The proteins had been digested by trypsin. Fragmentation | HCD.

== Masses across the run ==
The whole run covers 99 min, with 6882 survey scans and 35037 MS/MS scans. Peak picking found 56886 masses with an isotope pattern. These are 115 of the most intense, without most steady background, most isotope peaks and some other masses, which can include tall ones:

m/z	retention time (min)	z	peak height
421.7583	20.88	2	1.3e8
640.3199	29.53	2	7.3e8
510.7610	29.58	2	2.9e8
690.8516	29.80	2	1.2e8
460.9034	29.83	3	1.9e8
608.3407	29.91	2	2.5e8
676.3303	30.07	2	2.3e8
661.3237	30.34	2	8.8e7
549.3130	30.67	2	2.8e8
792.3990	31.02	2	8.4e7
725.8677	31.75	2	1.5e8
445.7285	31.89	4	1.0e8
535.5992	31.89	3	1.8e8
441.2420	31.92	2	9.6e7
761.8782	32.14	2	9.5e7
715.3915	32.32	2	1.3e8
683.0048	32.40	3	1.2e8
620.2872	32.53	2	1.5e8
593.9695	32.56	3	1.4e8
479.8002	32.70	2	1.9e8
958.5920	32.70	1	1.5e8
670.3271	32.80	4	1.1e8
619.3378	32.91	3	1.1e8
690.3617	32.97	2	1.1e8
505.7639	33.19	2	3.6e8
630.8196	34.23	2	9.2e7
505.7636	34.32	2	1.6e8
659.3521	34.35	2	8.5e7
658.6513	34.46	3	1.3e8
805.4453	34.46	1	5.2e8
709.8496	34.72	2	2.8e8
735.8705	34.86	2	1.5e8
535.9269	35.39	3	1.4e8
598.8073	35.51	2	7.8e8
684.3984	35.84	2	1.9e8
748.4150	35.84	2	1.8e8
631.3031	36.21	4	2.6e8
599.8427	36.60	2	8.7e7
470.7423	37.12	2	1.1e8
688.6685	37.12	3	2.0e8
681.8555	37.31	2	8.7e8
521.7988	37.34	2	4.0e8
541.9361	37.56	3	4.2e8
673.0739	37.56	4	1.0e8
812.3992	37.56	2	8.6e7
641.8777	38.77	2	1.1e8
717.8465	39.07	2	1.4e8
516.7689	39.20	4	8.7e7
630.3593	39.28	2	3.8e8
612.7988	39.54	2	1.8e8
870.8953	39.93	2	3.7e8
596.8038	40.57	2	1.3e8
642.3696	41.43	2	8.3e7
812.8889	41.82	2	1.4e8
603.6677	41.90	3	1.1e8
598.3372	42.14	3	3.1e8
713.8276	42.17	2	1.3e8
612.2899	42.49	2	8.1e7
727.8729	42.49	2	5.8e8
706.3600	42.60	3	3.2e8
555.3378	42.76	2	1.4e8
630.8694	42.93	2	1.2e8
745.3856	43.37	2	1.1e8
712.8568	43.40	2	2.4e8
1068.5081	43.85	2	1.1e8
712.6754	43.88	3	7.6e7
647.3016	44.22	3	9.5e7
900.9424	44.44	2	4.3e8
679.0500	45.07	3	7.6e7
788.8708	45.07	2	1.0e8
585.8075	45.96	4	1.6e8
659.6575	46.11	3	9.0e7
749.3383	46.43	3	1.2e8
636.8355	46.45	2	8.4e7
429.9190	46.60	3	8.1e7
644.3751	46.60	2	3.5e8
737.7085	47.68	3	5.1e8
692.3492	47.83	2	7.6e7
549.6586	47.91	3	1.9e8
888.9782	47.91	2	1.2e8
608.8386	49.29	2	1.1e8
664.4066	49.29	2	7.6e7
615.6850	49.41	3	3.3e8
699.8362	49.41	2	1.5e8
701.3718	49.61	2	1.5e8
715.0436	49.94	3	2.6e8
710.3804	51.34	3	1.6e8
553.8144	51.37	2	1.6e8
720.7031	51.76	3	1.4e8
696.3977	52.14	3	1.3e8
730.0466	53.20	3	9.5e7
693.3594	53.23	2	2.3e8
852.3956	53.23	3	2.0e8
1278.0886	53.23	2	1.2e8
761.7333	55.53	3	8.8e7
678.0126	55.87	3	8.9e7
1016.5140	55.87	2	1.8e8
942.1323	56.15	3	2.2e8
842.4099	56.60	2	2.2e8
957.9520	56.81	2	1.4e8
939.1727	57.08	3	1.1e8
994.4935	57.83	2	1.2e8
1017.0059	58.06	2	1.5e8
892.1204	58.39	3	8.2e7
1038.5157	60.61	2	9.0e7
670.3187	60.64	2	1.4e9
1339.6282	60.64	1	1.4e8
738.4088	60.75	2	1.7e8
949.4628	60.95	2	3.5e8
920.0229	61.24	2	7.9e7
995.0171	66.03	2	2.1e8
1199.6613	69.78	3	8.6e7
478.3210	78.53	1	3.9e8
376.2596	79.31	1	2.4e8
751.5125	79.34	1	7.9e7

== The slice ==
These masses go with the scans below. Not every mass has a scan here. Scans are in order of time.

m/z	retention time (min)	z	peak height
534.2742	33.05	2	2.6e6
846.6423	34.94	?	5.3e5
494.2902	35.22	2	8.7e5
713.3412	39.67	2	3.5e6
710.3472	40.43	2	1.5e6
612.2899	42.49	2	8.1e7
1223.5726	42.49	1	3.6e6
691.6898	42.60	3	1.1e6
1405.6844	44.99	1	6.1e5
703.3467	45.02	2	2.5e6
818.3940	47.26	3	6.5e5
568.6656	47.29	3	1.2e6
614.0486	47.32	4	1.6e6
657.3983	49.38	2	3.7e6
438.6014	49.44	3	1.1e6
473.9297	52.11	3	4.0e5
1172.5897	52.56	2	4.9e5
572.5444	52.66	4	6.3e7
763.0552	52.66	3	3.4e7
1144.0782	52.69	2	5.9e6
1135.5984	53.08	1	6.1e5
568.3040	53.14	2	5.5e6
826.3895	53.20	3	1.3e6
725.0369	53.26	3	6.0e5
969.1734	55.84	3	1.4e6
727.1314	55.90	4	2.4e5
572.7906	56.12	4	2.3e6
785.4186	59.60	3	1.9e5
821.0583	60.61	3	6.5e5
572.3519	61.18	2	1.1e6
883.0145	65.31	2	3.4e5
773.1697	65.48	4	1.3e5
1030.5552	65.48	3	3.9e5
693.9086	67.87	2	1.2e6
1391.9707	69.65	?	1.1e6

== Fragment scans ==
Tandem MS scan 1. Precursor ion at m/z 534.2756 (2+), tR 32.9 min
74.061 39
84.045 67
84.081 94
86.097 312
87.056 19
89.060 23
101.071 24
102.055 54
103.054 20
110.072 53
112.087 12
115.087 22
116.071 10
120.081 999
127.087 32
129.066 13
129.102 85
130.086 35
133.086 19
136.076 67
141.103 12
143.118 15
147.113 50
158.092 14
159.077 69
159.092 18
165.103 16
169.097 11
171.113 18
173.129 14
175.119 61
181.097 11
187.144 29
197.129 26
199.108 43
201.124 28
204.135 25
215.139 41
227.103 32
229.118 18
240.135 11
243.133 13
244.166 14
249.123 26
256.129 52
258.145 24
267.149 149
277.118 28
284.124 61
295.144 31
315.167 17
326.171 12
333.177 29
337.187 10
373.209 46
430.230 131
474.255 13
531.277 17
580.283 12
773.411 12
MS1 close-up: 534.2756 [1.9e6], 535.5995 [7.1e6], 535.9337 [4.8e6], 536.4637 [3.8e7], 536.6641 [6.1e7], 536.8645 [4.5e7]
Suggested sequence: FFERHFGK
Conf.: highly likely
Fragment annotation:
84.045: E-18 immonium
84.081: K-17 immonium
102.055: E immonium
110.072: H immonium
112.087: R-17 immonium
120.081: F immonium
129.102: y1-18
130.086: y1-17
147.113: y1
204.135: y2
249.123: int(FE-28)
267.149: a2
277.118: int(FE)
295.144: b2
580.283: b4
773.411: y6

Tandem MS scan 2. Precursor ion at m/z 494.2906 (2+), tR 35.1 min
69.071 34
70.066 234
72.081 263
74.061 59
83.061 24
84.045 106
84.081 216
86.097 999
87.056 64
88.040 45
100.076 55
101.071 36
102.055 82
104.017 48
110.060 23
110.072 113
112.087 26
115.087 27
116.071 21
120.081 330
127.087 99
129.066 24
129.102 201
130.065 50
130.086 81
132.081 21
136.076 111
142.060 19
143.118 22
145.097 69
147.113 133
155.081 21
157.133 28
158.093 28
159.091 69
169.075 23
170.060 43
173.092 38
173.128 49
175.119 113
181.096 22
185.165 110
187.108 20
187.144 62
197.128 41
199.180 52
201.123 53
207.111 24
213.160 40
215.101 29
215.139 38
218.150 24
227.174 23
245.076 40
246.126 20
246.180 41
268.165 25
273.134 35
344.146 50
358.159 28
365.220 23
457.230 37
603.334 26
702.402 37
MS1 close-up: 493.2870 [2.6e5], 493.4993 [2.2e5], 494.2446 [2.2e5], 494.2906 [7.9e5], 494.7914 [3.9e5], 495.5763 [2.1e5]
Suggested sequence: ATIVDEIVK
Conf.: almost certain
Fragment annotation:
72.081: V immonium
74.061: T immonium
84.045: E-18 immonium
84.081: K-17 immonium
86.097: L/I immonium
88.040: D immonium
102.055: E immonium
129.102: y1-18
130.086: y1-17
145.097: a2
147.113: y1
155.081: b2-18
173.092: b2
246.180: y2
268.165: b3-18
344.146: int(VDE)
358.159: int(DEI)
457.230: int(IVDE)
603.334: y5
702.402: y6

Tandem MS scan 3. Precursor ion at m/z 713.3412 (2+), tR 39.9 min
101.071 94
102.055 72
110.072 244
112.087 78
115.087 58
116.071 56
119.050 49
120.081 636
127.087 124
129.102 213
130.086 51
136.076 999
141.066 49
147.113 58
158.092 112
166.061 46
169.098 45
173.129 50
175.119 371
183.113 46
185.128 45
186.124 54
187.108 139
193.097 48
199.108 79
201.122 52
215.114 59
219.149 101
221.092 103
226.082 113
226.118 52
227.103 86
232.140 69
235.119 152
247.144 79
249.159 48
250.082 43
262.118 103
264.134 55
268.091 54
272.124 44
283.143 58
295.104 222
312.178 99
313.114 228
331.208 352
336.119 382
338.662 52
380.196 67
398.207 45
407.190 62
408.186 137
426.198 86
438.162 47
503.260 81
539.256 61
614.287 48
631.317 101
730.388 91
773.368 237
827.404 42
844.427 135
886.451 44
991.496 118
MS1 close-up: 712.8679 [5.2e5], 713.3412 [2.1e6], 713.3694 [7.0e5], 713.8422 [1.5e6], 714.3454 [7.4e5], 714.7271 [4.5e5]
Suggested sequence: YGDVFNVQGDVGR
Conf.: almost certain
Fragment annotation:
101.071: Q immonium
112.087: R-17 immonium
120.081: F immonium
136.076: Y immonium
158.092: y1-17
175.119: y1
193.097: a2
215.114: y2-17
219.149: int(VF-28)
221.092: b2
232.140: y2
247.144: int(VF)
262.118: int(FN)
272.124: int(GDV)
331.208: y3
336.119: b3
503.260: y5
614.287: y6-17
631.317: y6
730.388: y7
827.404: y8-17
844.427: y8
991.496: y9

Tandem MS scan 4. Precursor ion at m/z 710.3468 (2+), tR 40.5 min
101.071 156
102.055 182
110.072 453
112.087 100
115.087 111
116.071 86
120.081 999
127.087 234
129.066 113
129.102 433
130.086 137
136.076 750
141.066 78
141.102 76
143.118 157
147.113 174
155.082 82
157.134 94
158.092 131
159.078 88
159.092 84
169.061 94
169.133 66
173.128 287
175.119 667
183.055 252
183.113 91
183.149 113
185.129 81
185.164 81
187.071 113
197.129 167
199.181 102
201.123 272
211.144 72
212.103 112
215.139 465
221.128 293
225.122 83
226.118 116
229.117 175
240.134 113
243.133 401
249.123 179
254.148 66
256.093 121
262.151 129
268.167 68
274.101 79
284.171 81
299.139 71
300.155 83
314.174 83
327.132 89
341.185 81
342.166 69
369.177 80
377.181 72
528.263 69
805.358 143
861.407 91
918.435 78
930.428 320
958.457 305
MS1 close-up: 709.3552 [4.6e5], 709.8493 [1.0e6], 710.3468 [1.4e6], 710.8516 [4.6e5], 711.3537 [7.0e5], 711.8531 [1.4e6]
Suggested sequence: TFAGIPC[Carbamidomethyl]GAPLC[Carbamidomethyl]R
Conf.: highly likely
Fragment annotation:
112.087: R-17 immonium
120.081: F immonium
158.092: y1-17
175.119: y1
221.128: a2
226.118: int(GAP)
249.123: b2
268.167: int(GIP)
377.181: b4
528.263: y4-17
930.428: y8

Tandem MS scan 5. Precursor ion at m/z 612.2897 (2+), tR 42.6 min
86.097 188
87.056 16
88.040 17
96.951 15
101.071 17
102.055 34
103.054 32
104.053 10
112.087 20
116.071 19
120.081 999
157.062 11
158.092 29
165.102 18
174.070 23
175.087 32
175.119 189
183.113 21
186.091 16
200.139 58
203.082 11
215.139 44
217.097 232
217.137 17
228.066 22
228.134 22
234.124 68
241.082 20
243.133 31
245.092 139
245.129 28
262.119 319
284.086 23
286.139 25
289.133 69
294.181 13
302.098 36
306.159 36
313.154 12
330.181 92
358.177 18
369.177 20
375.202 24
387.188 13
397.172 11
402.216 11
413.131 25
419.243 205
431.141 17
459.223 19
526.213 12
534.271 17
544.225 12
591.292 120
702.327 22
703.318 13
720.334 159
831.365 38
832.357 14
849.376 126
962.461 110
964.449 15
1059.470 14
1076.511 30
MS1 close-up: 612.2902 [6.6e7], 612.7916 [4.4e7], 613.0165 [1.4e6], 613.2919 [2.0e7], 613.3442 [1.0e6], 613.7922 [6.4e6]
Suggested sequence: FNLEEGDIMR
Conf.: almost certain
Fragment annotation:
86.097: L/I immonium
87.056: N immonium
88.040: D immonium
102.055: E immonium
104.053: M immonium
112.087: R-17 immonium
120.081: F immonium
158.092: y1-17
175.119: y1
200.139: int(NL-28)
215.139: int(LE-28)
228.134: int(NL)
234.124: a2
243.133: int(LE)
245.092: b2-17
262.119: b2
284.086: int(EGD-18)
286.139: int(GDI)
289.133: y2-17
302.098: int(EGD)
306.159: y2
358.177: b3-17
375.202: b3
402.216: y3-17
419.243: y3
431.141: int(EEGD)
534.271: y4
591.292: y5
702.327: y6-18
720.334: y6
831.365: y7-18
832.357: y7-17
849.376: y7
962.461: y8
1059.470: y9-17
1076.511: y9

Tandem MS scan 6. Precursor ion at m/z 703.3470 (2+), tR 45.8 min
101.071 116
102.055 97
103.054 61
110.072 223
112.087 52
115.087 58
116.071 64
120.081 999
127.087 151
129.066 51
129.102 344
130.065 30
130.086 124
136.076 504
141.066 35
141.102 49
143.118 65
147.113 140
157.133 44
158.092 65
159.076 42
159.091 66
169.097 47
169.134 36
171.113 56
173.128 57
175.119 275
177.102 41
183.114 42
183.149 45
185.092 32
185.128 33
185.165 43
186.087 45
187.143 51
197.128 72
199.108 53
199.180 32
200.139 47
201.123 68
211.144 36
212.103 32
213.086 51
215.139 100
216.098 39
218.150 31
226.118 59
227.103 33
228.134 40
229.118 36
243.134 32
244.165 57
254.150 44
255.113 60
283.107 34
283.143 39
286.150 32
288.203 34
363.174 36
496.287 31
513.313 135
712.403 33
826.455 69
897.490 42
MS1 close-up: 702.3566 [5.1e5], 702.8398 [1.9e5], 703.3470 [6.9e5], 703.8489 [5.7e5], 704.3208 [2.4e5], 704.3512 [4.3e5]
Suggested sequence: [Gln->pyro-Glu]-QSYFANAQPLQR
Conf.: highly likely
Fragment annotation:
101.071: Q immonium
112.087: R-17 immonium
120.081: F immonium
136.076: Y immonium
158.092: y1-17
175.119: y1
286.150: y2-17
496.287: y4-17
513.313: y4
712.403: y6
826.455: y7
897.490: y8

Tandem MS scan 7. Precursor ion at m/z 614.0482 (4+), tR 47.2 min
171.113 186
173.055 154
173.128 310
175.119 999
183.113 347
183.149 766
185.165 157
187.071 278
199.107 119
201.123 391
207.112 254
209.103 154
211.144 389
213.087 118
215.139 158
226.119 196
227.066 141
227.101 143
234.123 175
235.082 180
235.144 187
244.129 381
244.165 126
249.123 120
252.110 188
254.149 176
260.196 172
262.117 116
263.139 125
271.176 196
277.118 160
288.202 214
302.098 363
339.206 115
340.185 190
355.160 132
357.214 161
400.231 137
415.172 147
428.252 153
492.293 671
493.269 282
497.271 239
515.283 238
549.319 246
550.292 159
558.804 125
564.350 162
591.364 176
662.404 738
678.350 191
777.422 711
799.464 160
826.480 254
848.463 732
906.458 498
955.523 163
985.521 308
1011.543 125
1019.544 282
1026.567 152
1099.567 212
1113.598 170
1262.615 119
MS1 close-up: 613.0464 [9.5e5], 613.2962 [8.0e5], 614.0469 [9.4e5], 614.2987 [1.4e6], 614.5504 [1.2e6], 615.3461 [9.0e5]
Suggested sequence: KDIASFEDGEVYNHADAVGFIR
Conf.: almost certain
Fragment annotation:
171.113: int(AV)
173.055: int(DG)
175.119: y1
187.071: int(GE)
209.103: int(HA)
226.119: b2-18
227.101: b2-17
235.144: int(VY-28)
244.129: b2
249.123: int(FE-28)
252.110: int(NH)
263.139: int(VY)
271.176: y2-17
277.118: int(FE)
288.202: y2
302.098: int(EDG)
339.206: b3-18
340.185: b3-17
357.214: b3
415.172: int(YNH)
428.252: b4
492.293: y4
493.269: y9(2+)
497.271: b5-18
515.283: b5
550.292: y10(2+)
591.364: y5
662.404: y6
777.422: y7
848.463: y8
985.521: y9
1099.567: y10
1262.615: y11

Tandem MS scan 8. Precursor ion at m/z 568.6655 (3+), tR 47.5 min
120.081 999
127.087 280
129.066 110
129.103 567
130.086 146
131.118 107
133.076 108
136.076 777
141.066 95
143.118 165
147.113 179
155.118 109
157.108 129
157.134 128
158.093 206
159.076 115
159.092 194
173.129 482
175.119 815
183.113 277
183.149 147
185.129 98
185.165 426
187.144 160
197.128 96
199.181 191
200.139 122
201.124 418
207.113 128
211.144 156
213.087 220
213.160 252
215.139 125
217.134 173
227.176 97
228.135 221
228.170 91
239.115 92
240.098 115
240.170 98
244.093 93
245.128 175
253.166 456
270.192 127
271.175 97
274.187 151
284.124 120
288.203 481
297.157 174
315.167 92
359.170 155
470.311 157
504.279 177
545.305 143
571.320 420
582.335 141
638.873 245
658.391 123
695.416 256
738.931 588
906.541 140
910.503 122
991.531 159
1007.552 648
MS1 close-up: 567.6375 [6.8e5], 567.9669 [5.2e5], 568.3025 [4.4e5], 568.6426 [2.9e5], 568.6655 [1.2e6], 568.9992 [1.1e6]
Suggested sequence: GGLSLIRPPLEPE[Carbamidomethyl]IR
Conf.: more likely than not
Fragment annotation:
157.108: y1-18
158.093: y1-17
175.119: y1
200.139: a3
228.135: b3
270.192: y2-18
271.175: y2-17
288.203: y2
297.157: b4-18
315.167: b4
470.311: int(SLIR)
504.279: y8(2+)
571.320: y4
582.335: y9(2+)
638.873: y10(2+)
695.416: y11(2+)
738.931: y12(2+)
910.503: y7
1007.552: y8

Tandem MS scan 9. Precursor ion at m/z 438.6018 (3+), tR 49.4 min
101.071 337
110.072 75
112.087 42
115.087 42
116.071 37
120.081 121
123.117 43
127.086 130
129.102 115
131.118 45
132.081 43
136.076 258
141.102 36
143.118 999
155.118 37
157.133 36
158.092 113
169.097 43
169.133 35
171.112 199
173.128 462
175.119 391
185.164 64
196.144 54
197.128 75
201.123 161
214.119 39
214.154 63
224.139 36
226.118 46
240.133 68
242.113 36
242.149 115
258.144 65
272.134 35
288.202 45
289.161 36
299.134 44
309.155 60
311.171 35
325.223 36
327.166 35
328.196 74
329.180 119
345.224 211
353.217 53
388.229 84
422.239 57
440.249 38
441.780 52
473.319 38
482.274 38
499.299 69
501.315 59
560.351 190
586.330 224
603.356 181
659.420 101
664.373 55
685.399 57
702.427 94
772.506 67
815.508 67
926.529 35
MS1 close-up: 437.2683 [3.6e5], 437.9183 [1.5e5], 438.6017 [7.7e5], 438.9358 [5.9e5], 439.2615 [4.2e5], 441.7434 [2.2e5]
Suggested sequence: GLSLQLVSK[Carbamyl]GIR
Conf.: highly likely
Fragment annotation:
101.071: Q immonium
112.087: R-17 immonium
143.118: a2
158.092: y1-17
171.112: b2
173.128: int(LS-28)
175.119: y1
201.123: int(LS)
214.154: int(LQ-28)
240.133: b3-18
242.149: int(LQ)
258.144: b3
288.202: y2
311.171: int(SLQ-18)
328.196: y3-17
329.180: int(SLQ)
345.224: y3
353.217: b4-18
499.299: y4-17
586.330: y5-17
603.356: y5
685.399: y6-17
702.427: y6
815.508: y7

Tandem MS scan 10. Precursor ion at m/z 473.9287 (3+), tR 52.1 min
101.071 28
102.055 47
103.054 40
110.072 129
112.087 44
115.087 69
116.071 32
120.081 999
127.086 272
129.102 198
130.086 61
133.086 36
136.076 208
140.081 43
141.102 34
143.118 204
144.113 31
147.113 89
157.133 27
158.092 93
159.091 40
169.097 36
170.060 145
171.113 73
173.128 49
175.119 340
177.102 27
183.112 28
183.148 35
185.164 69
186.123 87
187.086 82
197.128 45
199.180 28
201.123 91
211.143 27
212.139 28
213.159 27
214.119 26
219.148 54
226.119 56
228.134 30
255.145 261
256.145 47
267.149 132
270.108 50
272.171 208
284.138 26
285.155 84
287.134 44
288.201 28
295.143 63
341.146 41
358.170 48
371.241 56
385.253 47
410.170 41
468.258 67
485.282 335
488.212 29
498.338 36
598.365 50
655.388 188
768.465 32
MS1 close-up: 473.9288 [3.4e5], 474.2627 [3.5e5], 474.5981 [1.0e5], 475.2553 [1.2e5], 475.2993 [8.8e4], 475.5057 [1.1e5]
Suggested sequence: FFDK[Carbamyl]AIGINVPR
Conf.: highly likely
Fragment annotation:
112.087: R-17 immonium
120.081: F immonium
143.118: int(IG-28)
158.092: y1-17
171.113: int(IG)
175.119: y1
186.123: y3(2+)
197.128: int(VP)
214.119: int(NV)
228.134: int(IN)
255.145: y2-17
267.149: a2
272.171: y2
285.155: int(GIN)
287.134: int(DK[Carbamyl])
295.143: b2
358.170: int(DK[Carbamyl]A)
371.241: y3
410.170: b3
485.282: y4
598.365: y5
655.388: y6
768.465: y7

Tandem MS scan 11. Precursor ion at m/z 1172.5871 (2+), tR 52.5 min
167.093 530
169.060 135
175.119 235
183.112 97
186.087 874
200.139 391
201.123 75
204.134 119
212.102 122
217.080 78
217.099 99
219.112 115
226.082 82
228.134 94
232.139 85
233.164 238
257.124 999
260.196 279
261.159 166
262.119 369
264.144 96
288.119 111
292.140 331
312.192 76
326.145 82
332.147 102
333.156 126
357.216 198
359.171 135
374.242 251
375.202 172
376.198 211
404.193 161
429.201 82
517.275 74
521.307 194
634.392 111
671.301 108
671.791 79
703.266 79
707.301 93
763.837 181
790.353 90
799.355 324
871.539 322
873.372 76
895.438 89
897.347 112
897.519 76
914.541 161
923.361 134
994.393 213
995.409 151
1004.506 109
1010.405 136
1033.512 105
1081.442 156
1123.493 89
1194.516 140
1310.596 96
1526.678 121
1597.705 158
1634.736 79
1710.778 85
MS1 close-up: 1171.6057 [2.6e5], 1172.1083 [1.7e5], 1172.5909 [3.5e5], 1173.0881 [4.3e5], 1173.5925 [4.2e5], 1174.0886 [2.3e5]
Suggested sequence: ANAFLSPH[Carbamidomethyl]HYDSEAILFNIK
Conf.: about even
Other contenders: ANAFLSPHH[Carbamidomethyl]YDSEAILFNIK, less likely
Fragment annotation (first sequence):
169.060: b2-17
186.087: b2
257.124: b3
260.196: y2
288.119: int(SEA)
333.156: int(NAF)
357.216: y3-17
374.242: y3
375.202: int(LFN)
376.198: a4
404.193: b4
429.201: int(PH[Carbamidomethyl]H)
517.275: b5
521.307: y4
634.392: y5
763.837: b13(2+)
790.353: b14-18(2+)
799.355: b14(2+)
895.438: b8
1310.596: b11
1526.678: b13
1597.705: b14
1710.778: b15

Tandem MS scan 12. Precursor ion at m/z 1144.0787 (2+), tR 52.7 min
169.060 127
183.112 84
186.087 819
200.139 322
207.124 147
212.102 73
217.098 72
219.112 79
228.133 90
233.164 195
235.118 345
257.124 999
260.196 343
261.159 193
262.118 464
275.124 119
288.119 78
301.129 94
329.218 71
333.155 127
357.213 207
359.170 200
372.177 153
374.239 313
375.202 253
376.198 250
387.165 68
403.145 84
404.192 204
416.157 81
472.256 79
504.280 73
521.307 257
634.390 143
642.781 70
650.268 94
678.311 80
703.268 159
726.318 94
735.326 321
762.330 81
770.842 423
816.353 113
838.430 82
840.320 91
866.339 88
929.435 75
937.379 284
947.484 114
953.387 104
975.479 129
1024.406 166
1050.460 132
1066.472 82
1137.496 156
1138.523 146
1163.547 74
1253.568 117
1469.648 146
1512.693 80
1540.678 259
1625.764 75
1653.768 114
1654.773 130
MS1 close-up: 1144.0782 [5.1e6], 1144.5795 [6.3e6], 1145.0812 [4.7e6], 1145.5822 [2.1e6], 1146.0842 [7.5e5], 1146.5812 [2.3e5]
Suggested sequence: ANAFLSPHHYDSEAILFNIK
Conf.: almost certain
Fragment annotation:
169.060: b2-17
186.087: b2
200.139: int(NI-28)
207.124: int(PH-28)
219.112: int(AF)
228.133: int(NI)
233.164: int(FL-28)
235.118: int(PH)
257.124: b3
260.196: y2
261.159: int(FL)
262.118: int(FN)
275.124: int(HH)
288.119: int(SEA)
301.129: int(HY)
333.155: int(NAF)
357.213: y3-17
372.177: int(PHH)
374.239: y3
375.202: int(LFN)
376.198: a4
387.165: b4-17
403.145: int(DSEA)
404.192: b4
416.157: int(HYD)
504.280: y4-17
521.307: y4
634.390: y5
650.268: int(PHHYD)
726.318: b13-18(2+)
735.326: b13(2+)
762.330: b14-17(2+)
770.842: b14(2+)
947.484: a9
975.479: b9
1253.568: b11
1469.648: b13
1512.693: a14
1540.678: b14
1625.764: a15
1653.768: b15
1654.773: b15 M+1

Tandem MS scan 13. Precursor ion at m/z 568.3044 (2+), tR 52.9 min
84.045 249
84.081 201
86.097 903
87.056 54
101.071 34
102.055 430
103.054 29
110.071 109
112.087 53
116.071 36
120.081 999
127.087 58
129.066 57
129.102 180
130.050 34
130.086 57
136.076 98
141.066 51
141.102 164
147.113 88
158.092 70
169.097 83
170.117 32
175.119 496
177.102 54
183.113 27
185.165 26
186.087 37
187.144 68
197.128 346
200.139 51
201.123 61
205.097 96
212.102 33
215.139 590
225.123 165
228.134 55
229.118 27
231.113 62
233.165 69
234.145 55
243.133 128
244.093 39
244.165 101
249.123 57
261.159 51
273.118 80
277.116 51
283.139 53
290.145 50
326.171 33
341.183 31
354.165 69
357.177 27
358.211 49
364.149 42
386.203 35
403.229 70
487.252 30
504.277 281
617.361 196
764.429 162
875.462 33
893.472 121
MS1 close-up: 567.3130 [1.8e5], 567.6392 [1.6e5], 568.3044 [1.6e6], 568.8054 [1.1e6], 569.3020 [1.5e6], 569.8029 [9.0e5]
Suggested sequence: ELEFLTLDR
Conf.: almost certain
Fragment annotation:
84.045: E-18 immonium
86.097: L/I immonium
102.055: a1
112.087: R-17 immonium
120.081: F immonium
158.092: y1-17
175.119: y1
201.123: int(LD-28)
215.139: a2
225.123: b2-18
229.118: int(LD)
233.165: int(FL-28)
243.133: b2
249.123: int(EF-28)
261.159: int(FL)
273.118: y2-17
277.116: int(EF)
290.145: y2
354.165: b3-18
386.203: y3-17
403.229: y3
487.252: y4-17
504.277: y4
617.361: y5
764.429: y6
875.462: y7-18
893.472: y7

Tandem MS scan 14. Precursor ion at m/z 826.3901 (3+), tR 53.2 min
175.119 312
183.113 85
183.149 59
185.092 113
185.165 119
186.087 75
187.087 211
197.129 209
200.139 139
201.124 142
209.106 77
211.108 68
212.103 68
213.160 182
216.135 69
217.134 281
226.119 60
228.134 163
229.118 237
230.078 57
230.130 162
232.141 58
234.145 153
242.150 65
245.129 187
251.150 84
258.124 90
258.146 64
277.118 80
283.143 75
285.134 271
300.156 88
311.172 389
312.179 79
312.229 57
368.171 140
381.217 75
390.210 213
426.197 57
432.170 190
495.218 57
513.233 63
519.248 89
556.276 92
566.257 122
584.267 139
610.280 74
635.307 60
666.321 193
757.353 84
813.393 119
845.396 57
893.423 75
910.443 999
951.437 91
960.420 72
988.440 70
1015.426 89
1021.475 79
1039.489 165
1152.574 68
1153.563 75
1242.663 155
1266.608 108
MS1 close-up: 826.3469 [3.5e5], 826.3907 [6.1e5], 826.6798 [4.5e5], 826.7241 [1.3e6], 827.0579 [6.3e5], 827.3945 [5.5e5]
Suggested sequence: FHM[Oxidation]PPSSGSAPVNLEPFFESAGR
Conf.: almost certain
Fragment annotation:
175.119: y1
232.141: y2
285.134: b2
311.172: int(PVN)
368.171: b3-64
390.210: y4
426.197: int(PPSSG)
432.170: b3
513.233: int(PPSSGS)
519.248: y5
666.321: y6
813.393: y7
893.423: y8-17
910.443: y8
951.437: b10-64
1015.426: b10
1021.475: y9-18
1039.489: y9
1152.574: y10
1266.608: y11

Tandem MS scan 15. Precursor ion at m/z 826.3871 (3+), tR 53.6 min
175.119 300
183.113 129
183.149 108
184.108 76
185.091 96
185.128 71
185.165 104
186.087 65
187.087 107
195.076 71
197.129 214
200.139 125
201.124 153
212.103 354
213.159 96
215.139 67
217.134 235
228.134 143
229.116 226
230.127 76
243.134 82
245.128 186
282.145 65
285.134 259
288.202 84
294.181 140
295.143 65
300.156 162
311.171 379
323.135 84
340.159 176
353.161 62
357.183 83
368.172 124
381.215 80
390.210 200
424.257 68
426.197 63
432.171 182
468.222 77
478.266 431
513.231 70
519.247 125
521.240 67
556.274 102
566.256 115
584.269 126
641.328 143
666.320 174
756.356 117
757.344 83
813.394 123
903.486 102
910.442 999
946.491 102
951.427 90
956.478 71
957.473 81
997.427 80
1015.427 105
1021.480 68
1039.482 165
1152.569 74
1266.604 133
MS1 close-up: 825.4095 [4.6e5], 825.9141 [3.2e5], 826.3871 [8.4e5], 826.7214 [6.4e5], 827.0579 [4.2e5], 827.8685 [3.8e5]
Same precursor as scan 14 and at about the same time. Recurring here: scan 14's y4, y5, y6, y7, y8, y9, y10 and y11.
Suggested sequence: FHM[Oxidation]PPSSGSAPVNLEPFFESAGR
Conf.: almost certain
Fragment annotation:
175.119: y1
282.145: int(PPS)
285.134: b2
311.171: int(PVN)
368.172: b3-64
390.210: y4
424.257: int(PVNL)
426.197: int(PPSSG)
432.171: b3
513.231: int(PPSSGS)
519.247: y5
521.240: int(EPFF)
666.320: y6
813.394: y7
910.442: y8
951.427: b10-64
997.427: b10-18
1015.427: b10
1021.480: y9-18
1039.482: y9
1152.569: y10
1266.604: y11

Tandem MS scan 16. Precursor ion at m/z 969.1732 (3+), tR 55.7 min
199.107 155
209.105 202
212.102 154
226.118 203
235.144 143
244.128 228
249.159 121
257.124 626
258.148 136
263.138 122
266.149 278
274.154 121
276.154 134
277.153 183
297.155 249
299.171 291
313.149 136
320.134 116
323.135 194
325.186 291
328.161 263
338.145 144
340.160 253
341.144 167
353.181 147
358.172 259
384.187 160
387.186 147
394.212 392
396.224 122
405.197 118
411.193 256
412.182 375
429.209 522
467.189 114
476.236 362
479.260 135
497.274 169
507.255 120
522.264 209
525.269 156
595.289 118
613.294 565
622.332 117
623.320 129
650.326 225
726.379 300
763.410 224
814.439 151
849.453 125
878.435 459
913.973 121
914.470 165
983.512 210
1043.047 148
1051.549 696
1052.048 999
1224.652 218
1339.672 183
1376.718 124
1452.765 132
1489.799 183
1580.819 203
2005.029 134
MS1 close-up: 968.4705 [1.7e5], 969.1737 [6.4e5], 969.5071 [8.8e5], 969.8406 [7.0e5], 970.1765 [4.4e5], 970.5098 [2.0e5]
Suggested sequence: TAANAIYVPPAQQGAIDLQSGILHAEEK
Conf.: almost certain
Fragment annotation:
209.105: int(HA)
226.118: b3-18
235.144: int(YV-28)
244.128: b3
249.159: int(IY-28)
257.124: int(QQ)
258.148: y2-18
263.138: int(YV)
266.149: int(PPA)
276.154: y2
277.153: int(IY)
297.155: int(PAQ)
299.171: int(NAI)
320.134: int(HAE-18)
328.161: int(AQQ)
338.145: int(HAE)
340.160: b4-18
341.144: b4-17
358.172: b4
387.186: y3-18
405.197: y3
411.193: b5-18
412.182: b5-17
429.209: b5
467.189: int(HAEE)
476.236: y4
522.264: int(PPAQQ)
525.269: b6-17
595.289: y5-18
613.294: y5
726.379: y6
983.512: y9
1051.549: y20(2+)
1052.048: y20(2+) M+1
1224.652: y11
1339.672: y12
1452.765: y13
1580.819: y15
2005.029: y19

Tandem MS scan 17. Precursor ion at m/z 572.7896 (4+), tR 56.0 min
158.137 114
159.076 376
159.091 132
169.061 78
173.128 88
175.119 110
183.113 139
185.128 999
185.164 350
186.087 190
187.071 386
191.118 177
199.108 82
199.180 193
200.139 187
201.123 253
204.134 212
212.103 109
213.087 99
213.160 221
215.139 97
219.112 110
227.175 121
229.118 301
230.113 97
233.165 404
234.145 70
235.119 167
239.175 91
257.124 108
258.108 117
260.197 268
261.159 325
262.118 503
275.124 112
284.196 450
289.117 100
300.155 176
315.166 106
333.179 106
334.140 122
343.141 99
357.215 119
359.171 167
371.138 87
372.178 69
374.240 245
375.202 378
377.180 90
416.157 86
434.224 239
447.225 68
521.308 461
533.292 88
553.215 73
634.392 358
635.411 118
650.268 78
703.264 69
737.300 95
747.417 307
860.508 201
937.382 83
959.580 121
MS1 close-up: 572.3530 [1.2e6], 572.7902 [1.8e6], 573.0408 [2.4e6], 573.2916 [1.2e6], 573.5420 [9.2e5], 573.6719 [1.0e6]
Against scan 12, this peptide measures about 0.99 Da heavier. The peaks in common include scan 12's y2, y3, y4 and y5. Shifted by that mass: scan 12's b2 to 187.071, b3 to 258.108.
Suggested sequence: AN[Deamidated]AFLSPHHYDSEAILFNIK
Conf.: about even
Fragment annotation:
159.076: a2
169.061: b2-18
187.071: b2
230.113: a3
258.108: b3
260.197: y2
261.159: y4(2+)
334.140: int(N[Deamidated]AF)
357.215: y3-17
372.178: int(PHH)
374.240: y3
375.202: int(LFN)
416.157: int(HYD)
447.225: int(N[Deamidated]AFL)
521.308: y4
553.215: int(HHYD)
634.392: y5
650.268: int(PHHYD)
737.300: int(PHHYDS)

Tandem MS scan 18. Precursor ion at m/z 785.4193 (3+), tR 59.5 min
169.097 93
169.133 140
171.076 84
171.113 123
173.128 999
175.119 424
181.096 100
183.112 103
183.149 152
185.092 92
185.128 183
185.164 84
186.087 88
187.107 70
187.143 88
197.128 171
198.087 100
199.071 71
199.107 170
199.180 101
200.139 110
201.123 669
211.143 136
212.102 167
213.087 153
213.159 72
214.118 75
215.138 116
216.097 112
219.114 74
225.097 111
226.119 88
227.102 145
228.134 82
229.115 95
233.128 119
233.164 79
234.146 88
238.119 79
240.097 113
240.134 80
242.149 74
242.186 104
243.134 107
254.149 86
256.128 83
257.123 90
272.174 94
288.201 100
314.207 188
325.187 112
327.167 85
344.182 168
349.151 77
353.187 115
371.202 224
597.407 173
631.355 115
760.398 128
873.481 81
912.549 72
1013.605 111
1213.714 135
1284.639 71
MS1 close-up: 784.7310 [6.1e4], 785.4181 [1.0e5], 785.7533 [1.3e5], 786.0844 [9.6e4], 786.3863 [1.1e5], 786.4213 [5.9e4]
Suggested sequence: SIIAAGSEGPTQQQLLEFLHSK
Conf.: highly likely
Fragment annotation:
173.128: a2
183.112: b2-18
198.087: int(AGS-18)
201.123: b2
216.097: int(AGS)
234.146: y2
238.119: int(GPT-18)
256.128: int(GPT)
314.207: b3
327.167: int(PTQ)
371.202: y3
631.355: y5
760.398: y6
873.481: y7

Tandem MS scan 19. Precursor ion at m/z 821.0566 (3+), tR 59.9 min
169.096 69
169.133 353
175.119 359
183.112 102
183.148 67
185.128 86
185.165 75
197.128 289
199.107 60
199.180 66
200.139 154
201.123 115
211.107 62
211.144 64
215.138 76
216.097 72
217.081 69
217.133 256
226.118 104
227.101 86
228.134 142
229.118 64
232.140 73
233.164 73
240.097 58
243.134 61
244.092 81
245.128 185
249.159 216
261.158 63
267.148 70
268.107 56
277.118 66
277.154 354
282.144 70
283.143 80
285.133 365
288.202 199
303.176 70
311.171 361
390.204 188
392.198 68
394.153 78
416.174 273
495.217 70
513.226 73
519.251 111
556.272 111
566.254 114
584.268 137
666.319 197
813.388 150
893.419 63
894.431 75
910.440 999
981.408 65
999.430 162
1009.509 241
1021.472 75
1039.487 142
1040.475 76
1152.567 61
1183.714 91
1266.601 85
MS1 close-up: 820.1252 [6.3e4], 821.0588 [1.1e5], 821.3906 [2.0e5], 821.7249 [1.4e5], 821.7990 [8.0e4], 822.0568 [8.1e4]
Compared with scan 15, this peptide measures about 15.99 Da lighter. Shared peaks include scan 15's y1, y5, y6, y7, y8, y9, y10 and y11. Shifted by that mass: scan 15's b3 to 416.174, b10 to 999.430.
Suggested sequence: FHMPPSSGSAPVNLEPFFESAGR
Conf.: almost certain
Fragment annotation:
175.119: y1
216.097: int(GSA)
232.140: y2
282.144: int(PPS)
285.133: b2
303.176: y3
311.171: int(PVN)
392.198: int(PFF)
416.174: b3
495.217: b4-18
513.226: b4
519.251: y5
666.319: y6
813.388: y7
893.419: y8-17
910.440: y8
999.430: b10
1021.472: y9-18
1039.487: y9
1152.567: y10
1266.601: y11

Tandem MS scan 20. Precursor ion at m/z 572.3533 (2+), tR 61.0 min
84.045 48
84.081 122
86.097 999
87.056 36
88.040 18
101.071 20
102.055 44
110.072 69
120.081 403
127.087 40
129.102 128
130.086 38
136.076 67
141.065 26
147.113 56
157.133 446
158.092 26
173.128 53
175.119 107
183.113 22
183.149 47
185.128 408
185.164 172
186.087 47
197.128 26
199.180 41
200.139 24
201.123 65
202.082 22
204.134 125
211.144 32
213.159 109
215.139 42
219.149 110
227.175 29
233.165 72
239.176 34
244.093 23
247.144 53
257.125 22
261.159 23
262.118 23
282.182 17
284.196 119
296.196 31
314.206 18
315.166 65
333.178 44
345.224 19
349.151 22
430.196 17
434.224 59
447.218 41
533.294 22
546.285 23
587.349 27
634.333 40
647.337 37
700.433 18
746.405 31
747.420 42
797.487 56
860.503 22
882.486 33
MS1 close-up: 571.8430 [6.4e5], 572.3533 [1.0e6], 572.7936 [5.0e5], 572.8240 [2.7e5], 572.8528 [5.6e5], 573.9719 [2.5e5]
Suggested sequence: unknown

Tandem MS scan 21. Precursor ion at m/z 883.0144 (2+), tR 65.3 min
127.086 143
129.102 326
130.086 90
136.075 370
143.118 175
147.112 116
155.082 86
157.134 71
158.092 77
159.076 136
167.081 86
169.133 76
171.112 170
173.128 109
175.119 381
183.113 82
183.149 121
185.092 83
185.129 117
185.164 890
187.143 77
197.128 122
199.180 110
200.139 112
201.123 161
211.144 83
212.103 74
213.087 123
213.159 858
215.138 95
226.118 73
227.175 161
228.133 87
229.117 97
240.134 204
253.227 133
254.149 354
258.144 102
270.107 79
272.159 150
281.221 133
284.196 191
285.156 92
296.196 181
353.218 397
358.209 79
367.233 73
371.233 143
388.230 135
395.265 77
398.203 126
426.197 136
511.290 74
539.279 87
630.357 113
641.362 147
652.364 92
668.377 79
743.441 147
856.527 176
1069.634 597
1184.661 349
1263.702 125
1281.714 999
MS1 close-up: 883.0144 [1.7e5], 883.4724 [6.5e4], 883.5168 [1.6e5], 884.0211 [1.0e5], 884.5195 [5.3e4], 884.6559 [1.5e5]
Suggested sequence: LVASLPDGGVLLLENVR
Conf.: almost certain
Fragment annotation:
143.118: int(VA-28)
158.092: y1-17
159.076: int(AS)
171.112: int(VA)
173.128: int(SL-28)
175.119: y1
183.113: int(SL-18)
183.149: int(LP-28)
185.092: int(PD-28)
185.164: a2
199.180: int(LL-28)
201.123: int(SL)
211.144: int(LP)
213.087: int(PD)
213.159: b2
227.175: int(LL)
240.134: int(VAS-18)
254.149: int(ASL-18)
258.144: int(VAS)
270.107: int(PDG)
272.159: int(ASL)
284.196: b3
353.218: b4-18
371.233: b4
388.230: y3
426.197: int(PDGGV)
539.279: int(PDGGVL)
630.357: y5
641.362: y12(2+)
743.441: y6
856.527: y7
1069.634: y10
1184.661: y11
1263.702: y12-18
1281.714: y12

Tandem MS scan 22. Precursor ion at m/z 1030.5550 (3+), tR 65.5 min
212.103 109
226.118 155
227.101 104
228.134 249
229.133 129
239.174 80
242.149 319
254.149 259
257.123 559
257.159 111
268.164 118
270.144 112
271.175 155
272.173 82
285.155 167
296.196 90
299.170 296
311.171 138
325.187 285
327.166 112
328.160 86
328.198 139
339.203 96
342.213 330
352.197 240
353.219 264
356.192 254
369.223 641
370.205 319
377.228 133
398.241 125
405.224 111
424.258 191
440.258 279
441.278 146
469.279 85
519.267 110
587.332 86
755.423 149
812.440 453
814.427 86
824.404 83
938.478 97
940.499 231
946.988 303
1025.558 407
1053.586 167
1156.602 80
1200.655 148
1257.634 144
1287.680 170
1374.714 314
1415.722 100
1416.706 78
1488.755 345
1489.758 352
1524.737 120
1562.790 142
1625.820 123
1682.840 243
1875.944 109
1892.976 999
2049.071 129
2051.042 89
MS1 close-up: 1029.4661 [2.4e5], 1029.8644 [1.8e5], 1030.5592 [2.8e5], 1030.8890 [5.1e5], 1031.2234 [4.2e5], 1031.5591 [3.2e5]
Suggested sequence: ALGGAVATSSLLGVPLGHNSSFLQGPAFAPPR
Conf.: almost certain
Fragment annotation:
226.118: int(GPA)
228.134: int(LGG)
242.149: b3
254.149: int(GVP)
268.164: int(PLG)
271.175: a4
272.173: y2
285.155: int(GGAV)
299.170: b4
342.213: a5
352.197: b5-18
369.223: y3
370.205: b5
405.224: int(PLGH)
440.258: y4
441.278: a6
469.279: b6
519.267: int(PLGHN)
587.332: y5
755.423: y7
812.440: y8
938.478: y18-17(2+)
940.499: y9
946.988: y18(2+)
1053.586: y10
1200.655: y11
1287.680: y12
1374.714: y13
1488.755: y14
1489.758: y14 M+1
1625.820: y15
1682.840: y16
1875.944: y18-17
1892.976: y18
2049.071: y20

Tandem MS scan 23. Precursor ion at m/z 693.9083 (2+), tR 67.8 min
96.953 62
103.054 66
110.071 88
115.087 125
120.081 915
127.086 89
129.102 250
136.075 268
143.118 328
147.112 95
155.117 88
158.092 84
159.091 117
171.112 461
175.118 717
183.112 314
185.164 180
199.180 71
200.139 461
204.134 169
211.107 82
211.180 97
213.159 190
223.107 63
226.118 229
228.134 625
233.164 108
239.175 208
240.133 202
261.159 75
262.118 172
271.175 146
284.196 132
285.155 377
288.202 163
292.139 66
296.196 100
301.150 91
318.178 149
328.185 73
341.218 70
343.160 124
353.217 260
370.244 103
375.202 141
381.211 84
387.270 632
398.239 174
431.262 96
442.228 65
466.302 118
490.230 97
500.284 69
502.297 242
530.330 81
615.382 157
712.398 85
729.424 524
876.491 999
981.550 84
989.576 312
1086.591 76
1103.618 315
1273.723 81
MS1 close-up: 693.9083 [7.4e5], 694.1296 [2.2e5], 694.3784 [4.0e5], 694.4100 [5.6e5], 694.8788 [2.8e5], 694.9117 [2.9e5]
Suggested sequence: LGLNLFNIDVIR
Conf.: almost certain
Fragment annotation:
120.081: F immonium
143.118: a2
158.092: y1-17
171.112: b2
175.118: y1
185.164: int(VI-28)
200.139: int(LN-28)
213.159: int(VI)
228.134: int(LN)
233.164: int(LF-28)
261.159: int(LF)
262.118: int(FN)
271.175: y2-17
284.196: b3
285.155: int(GLN)
288.202: y2
328.185: int(IDV)
341.218: int(LNL)
343.160: int(NID)
370.244: y3-17
375.202: int(NLF)
381.211: b4-17
387.270: y3
398.239: b4
442.228: int(NIDV)
490.230: int(FNID)
502.297: y4
615.382: y5
712.398: y6-17
729.424: y6
876.491: y7
989.576: y8
1086.591: y9-17
1103.618: y9
1273.723: y11

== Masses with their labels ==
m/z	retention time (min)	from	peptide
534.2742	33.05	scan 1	FFERHFGK
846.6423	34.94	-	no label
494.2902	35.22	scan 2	ATIVDEIVK
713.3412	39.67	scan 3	YGDVFNVQGDVGR
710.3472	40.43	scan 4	TFAGIPC[Carbamidomethyl]GAPLC[Carbamidomethyl]R
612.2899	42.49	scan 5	FNLEEGDIMR
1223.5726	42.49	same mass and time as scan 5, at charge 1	FNLEEGDIMR
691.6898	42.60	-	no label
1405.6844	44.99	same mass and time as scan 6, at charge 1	[Gln->pyro-Glu]-QSYFANAQPLQR
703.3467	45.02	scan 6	[Gln->pyro-Glu]-QSYFANAQPLQR
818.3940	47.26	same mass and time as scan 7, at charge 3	KDIASFEDGEVYNHADAVGFIR
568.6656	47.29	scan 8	GGLSLIRPPLEPE[Carbamidomethyl]IR (uncertain)
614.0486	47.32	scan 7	KDIASFEDGEVYNHADAVGFIR
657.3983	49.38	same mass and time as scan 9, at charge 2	GLSLQLVSK[Carbamyl]GIR
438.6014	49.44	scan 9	GLSLQLVSK[Carbamyl]GIR
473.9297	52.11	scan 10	FFDK[Carbamyl]AIGINVPR
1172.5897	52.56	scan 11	ANAFLSPH[Carbamidomethyl]HYDSEAILFNIK (uncertain)
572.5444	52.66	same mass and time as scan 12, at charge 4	ANAFLSPHHYDSEAILFNIK
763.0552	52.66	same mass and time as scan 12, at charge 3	ANAFLSPHHYDSEAILFNIK
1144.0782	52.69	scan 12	ANAFLSPHHYDSEAILFNIK
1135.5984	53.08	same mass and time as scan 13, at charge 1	ELEFLTLDR
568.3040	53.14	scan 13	ELEFLTLDR
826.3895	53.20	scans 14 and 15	FHM[Oxidation]PPSSGSAPVNLEPFFESAGR
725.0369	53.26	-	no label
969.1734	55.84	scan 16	TAANAIYVPPAQQGAIDLQSGILHAEEK
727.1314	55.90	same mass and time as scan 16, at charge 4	TAANAIYVPPAQQGAIDLQSGILHAEEK
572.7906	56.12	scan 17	AN[Deamidated]AFLSPHHYDSEAILFNIK (uncertain)
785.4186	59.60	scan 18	SIIAAGSEGPTQQQLLEFLHSK
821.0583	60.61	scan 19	FHMPPSSGSAPVNLEPFFESAGR
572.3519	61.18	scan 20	no label
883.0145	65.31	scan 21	LVASLPDGGVLLLENVR
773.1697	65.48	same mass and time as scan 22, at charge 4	ALGGAVATSSLLGVPLGHNSSFLQGPAFAPPR
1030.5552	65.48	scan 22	ALGGAVATSSLLGVPLGHNSSFLQGPAFAPPR
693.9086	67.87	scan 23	LGLNLFNIDVIR
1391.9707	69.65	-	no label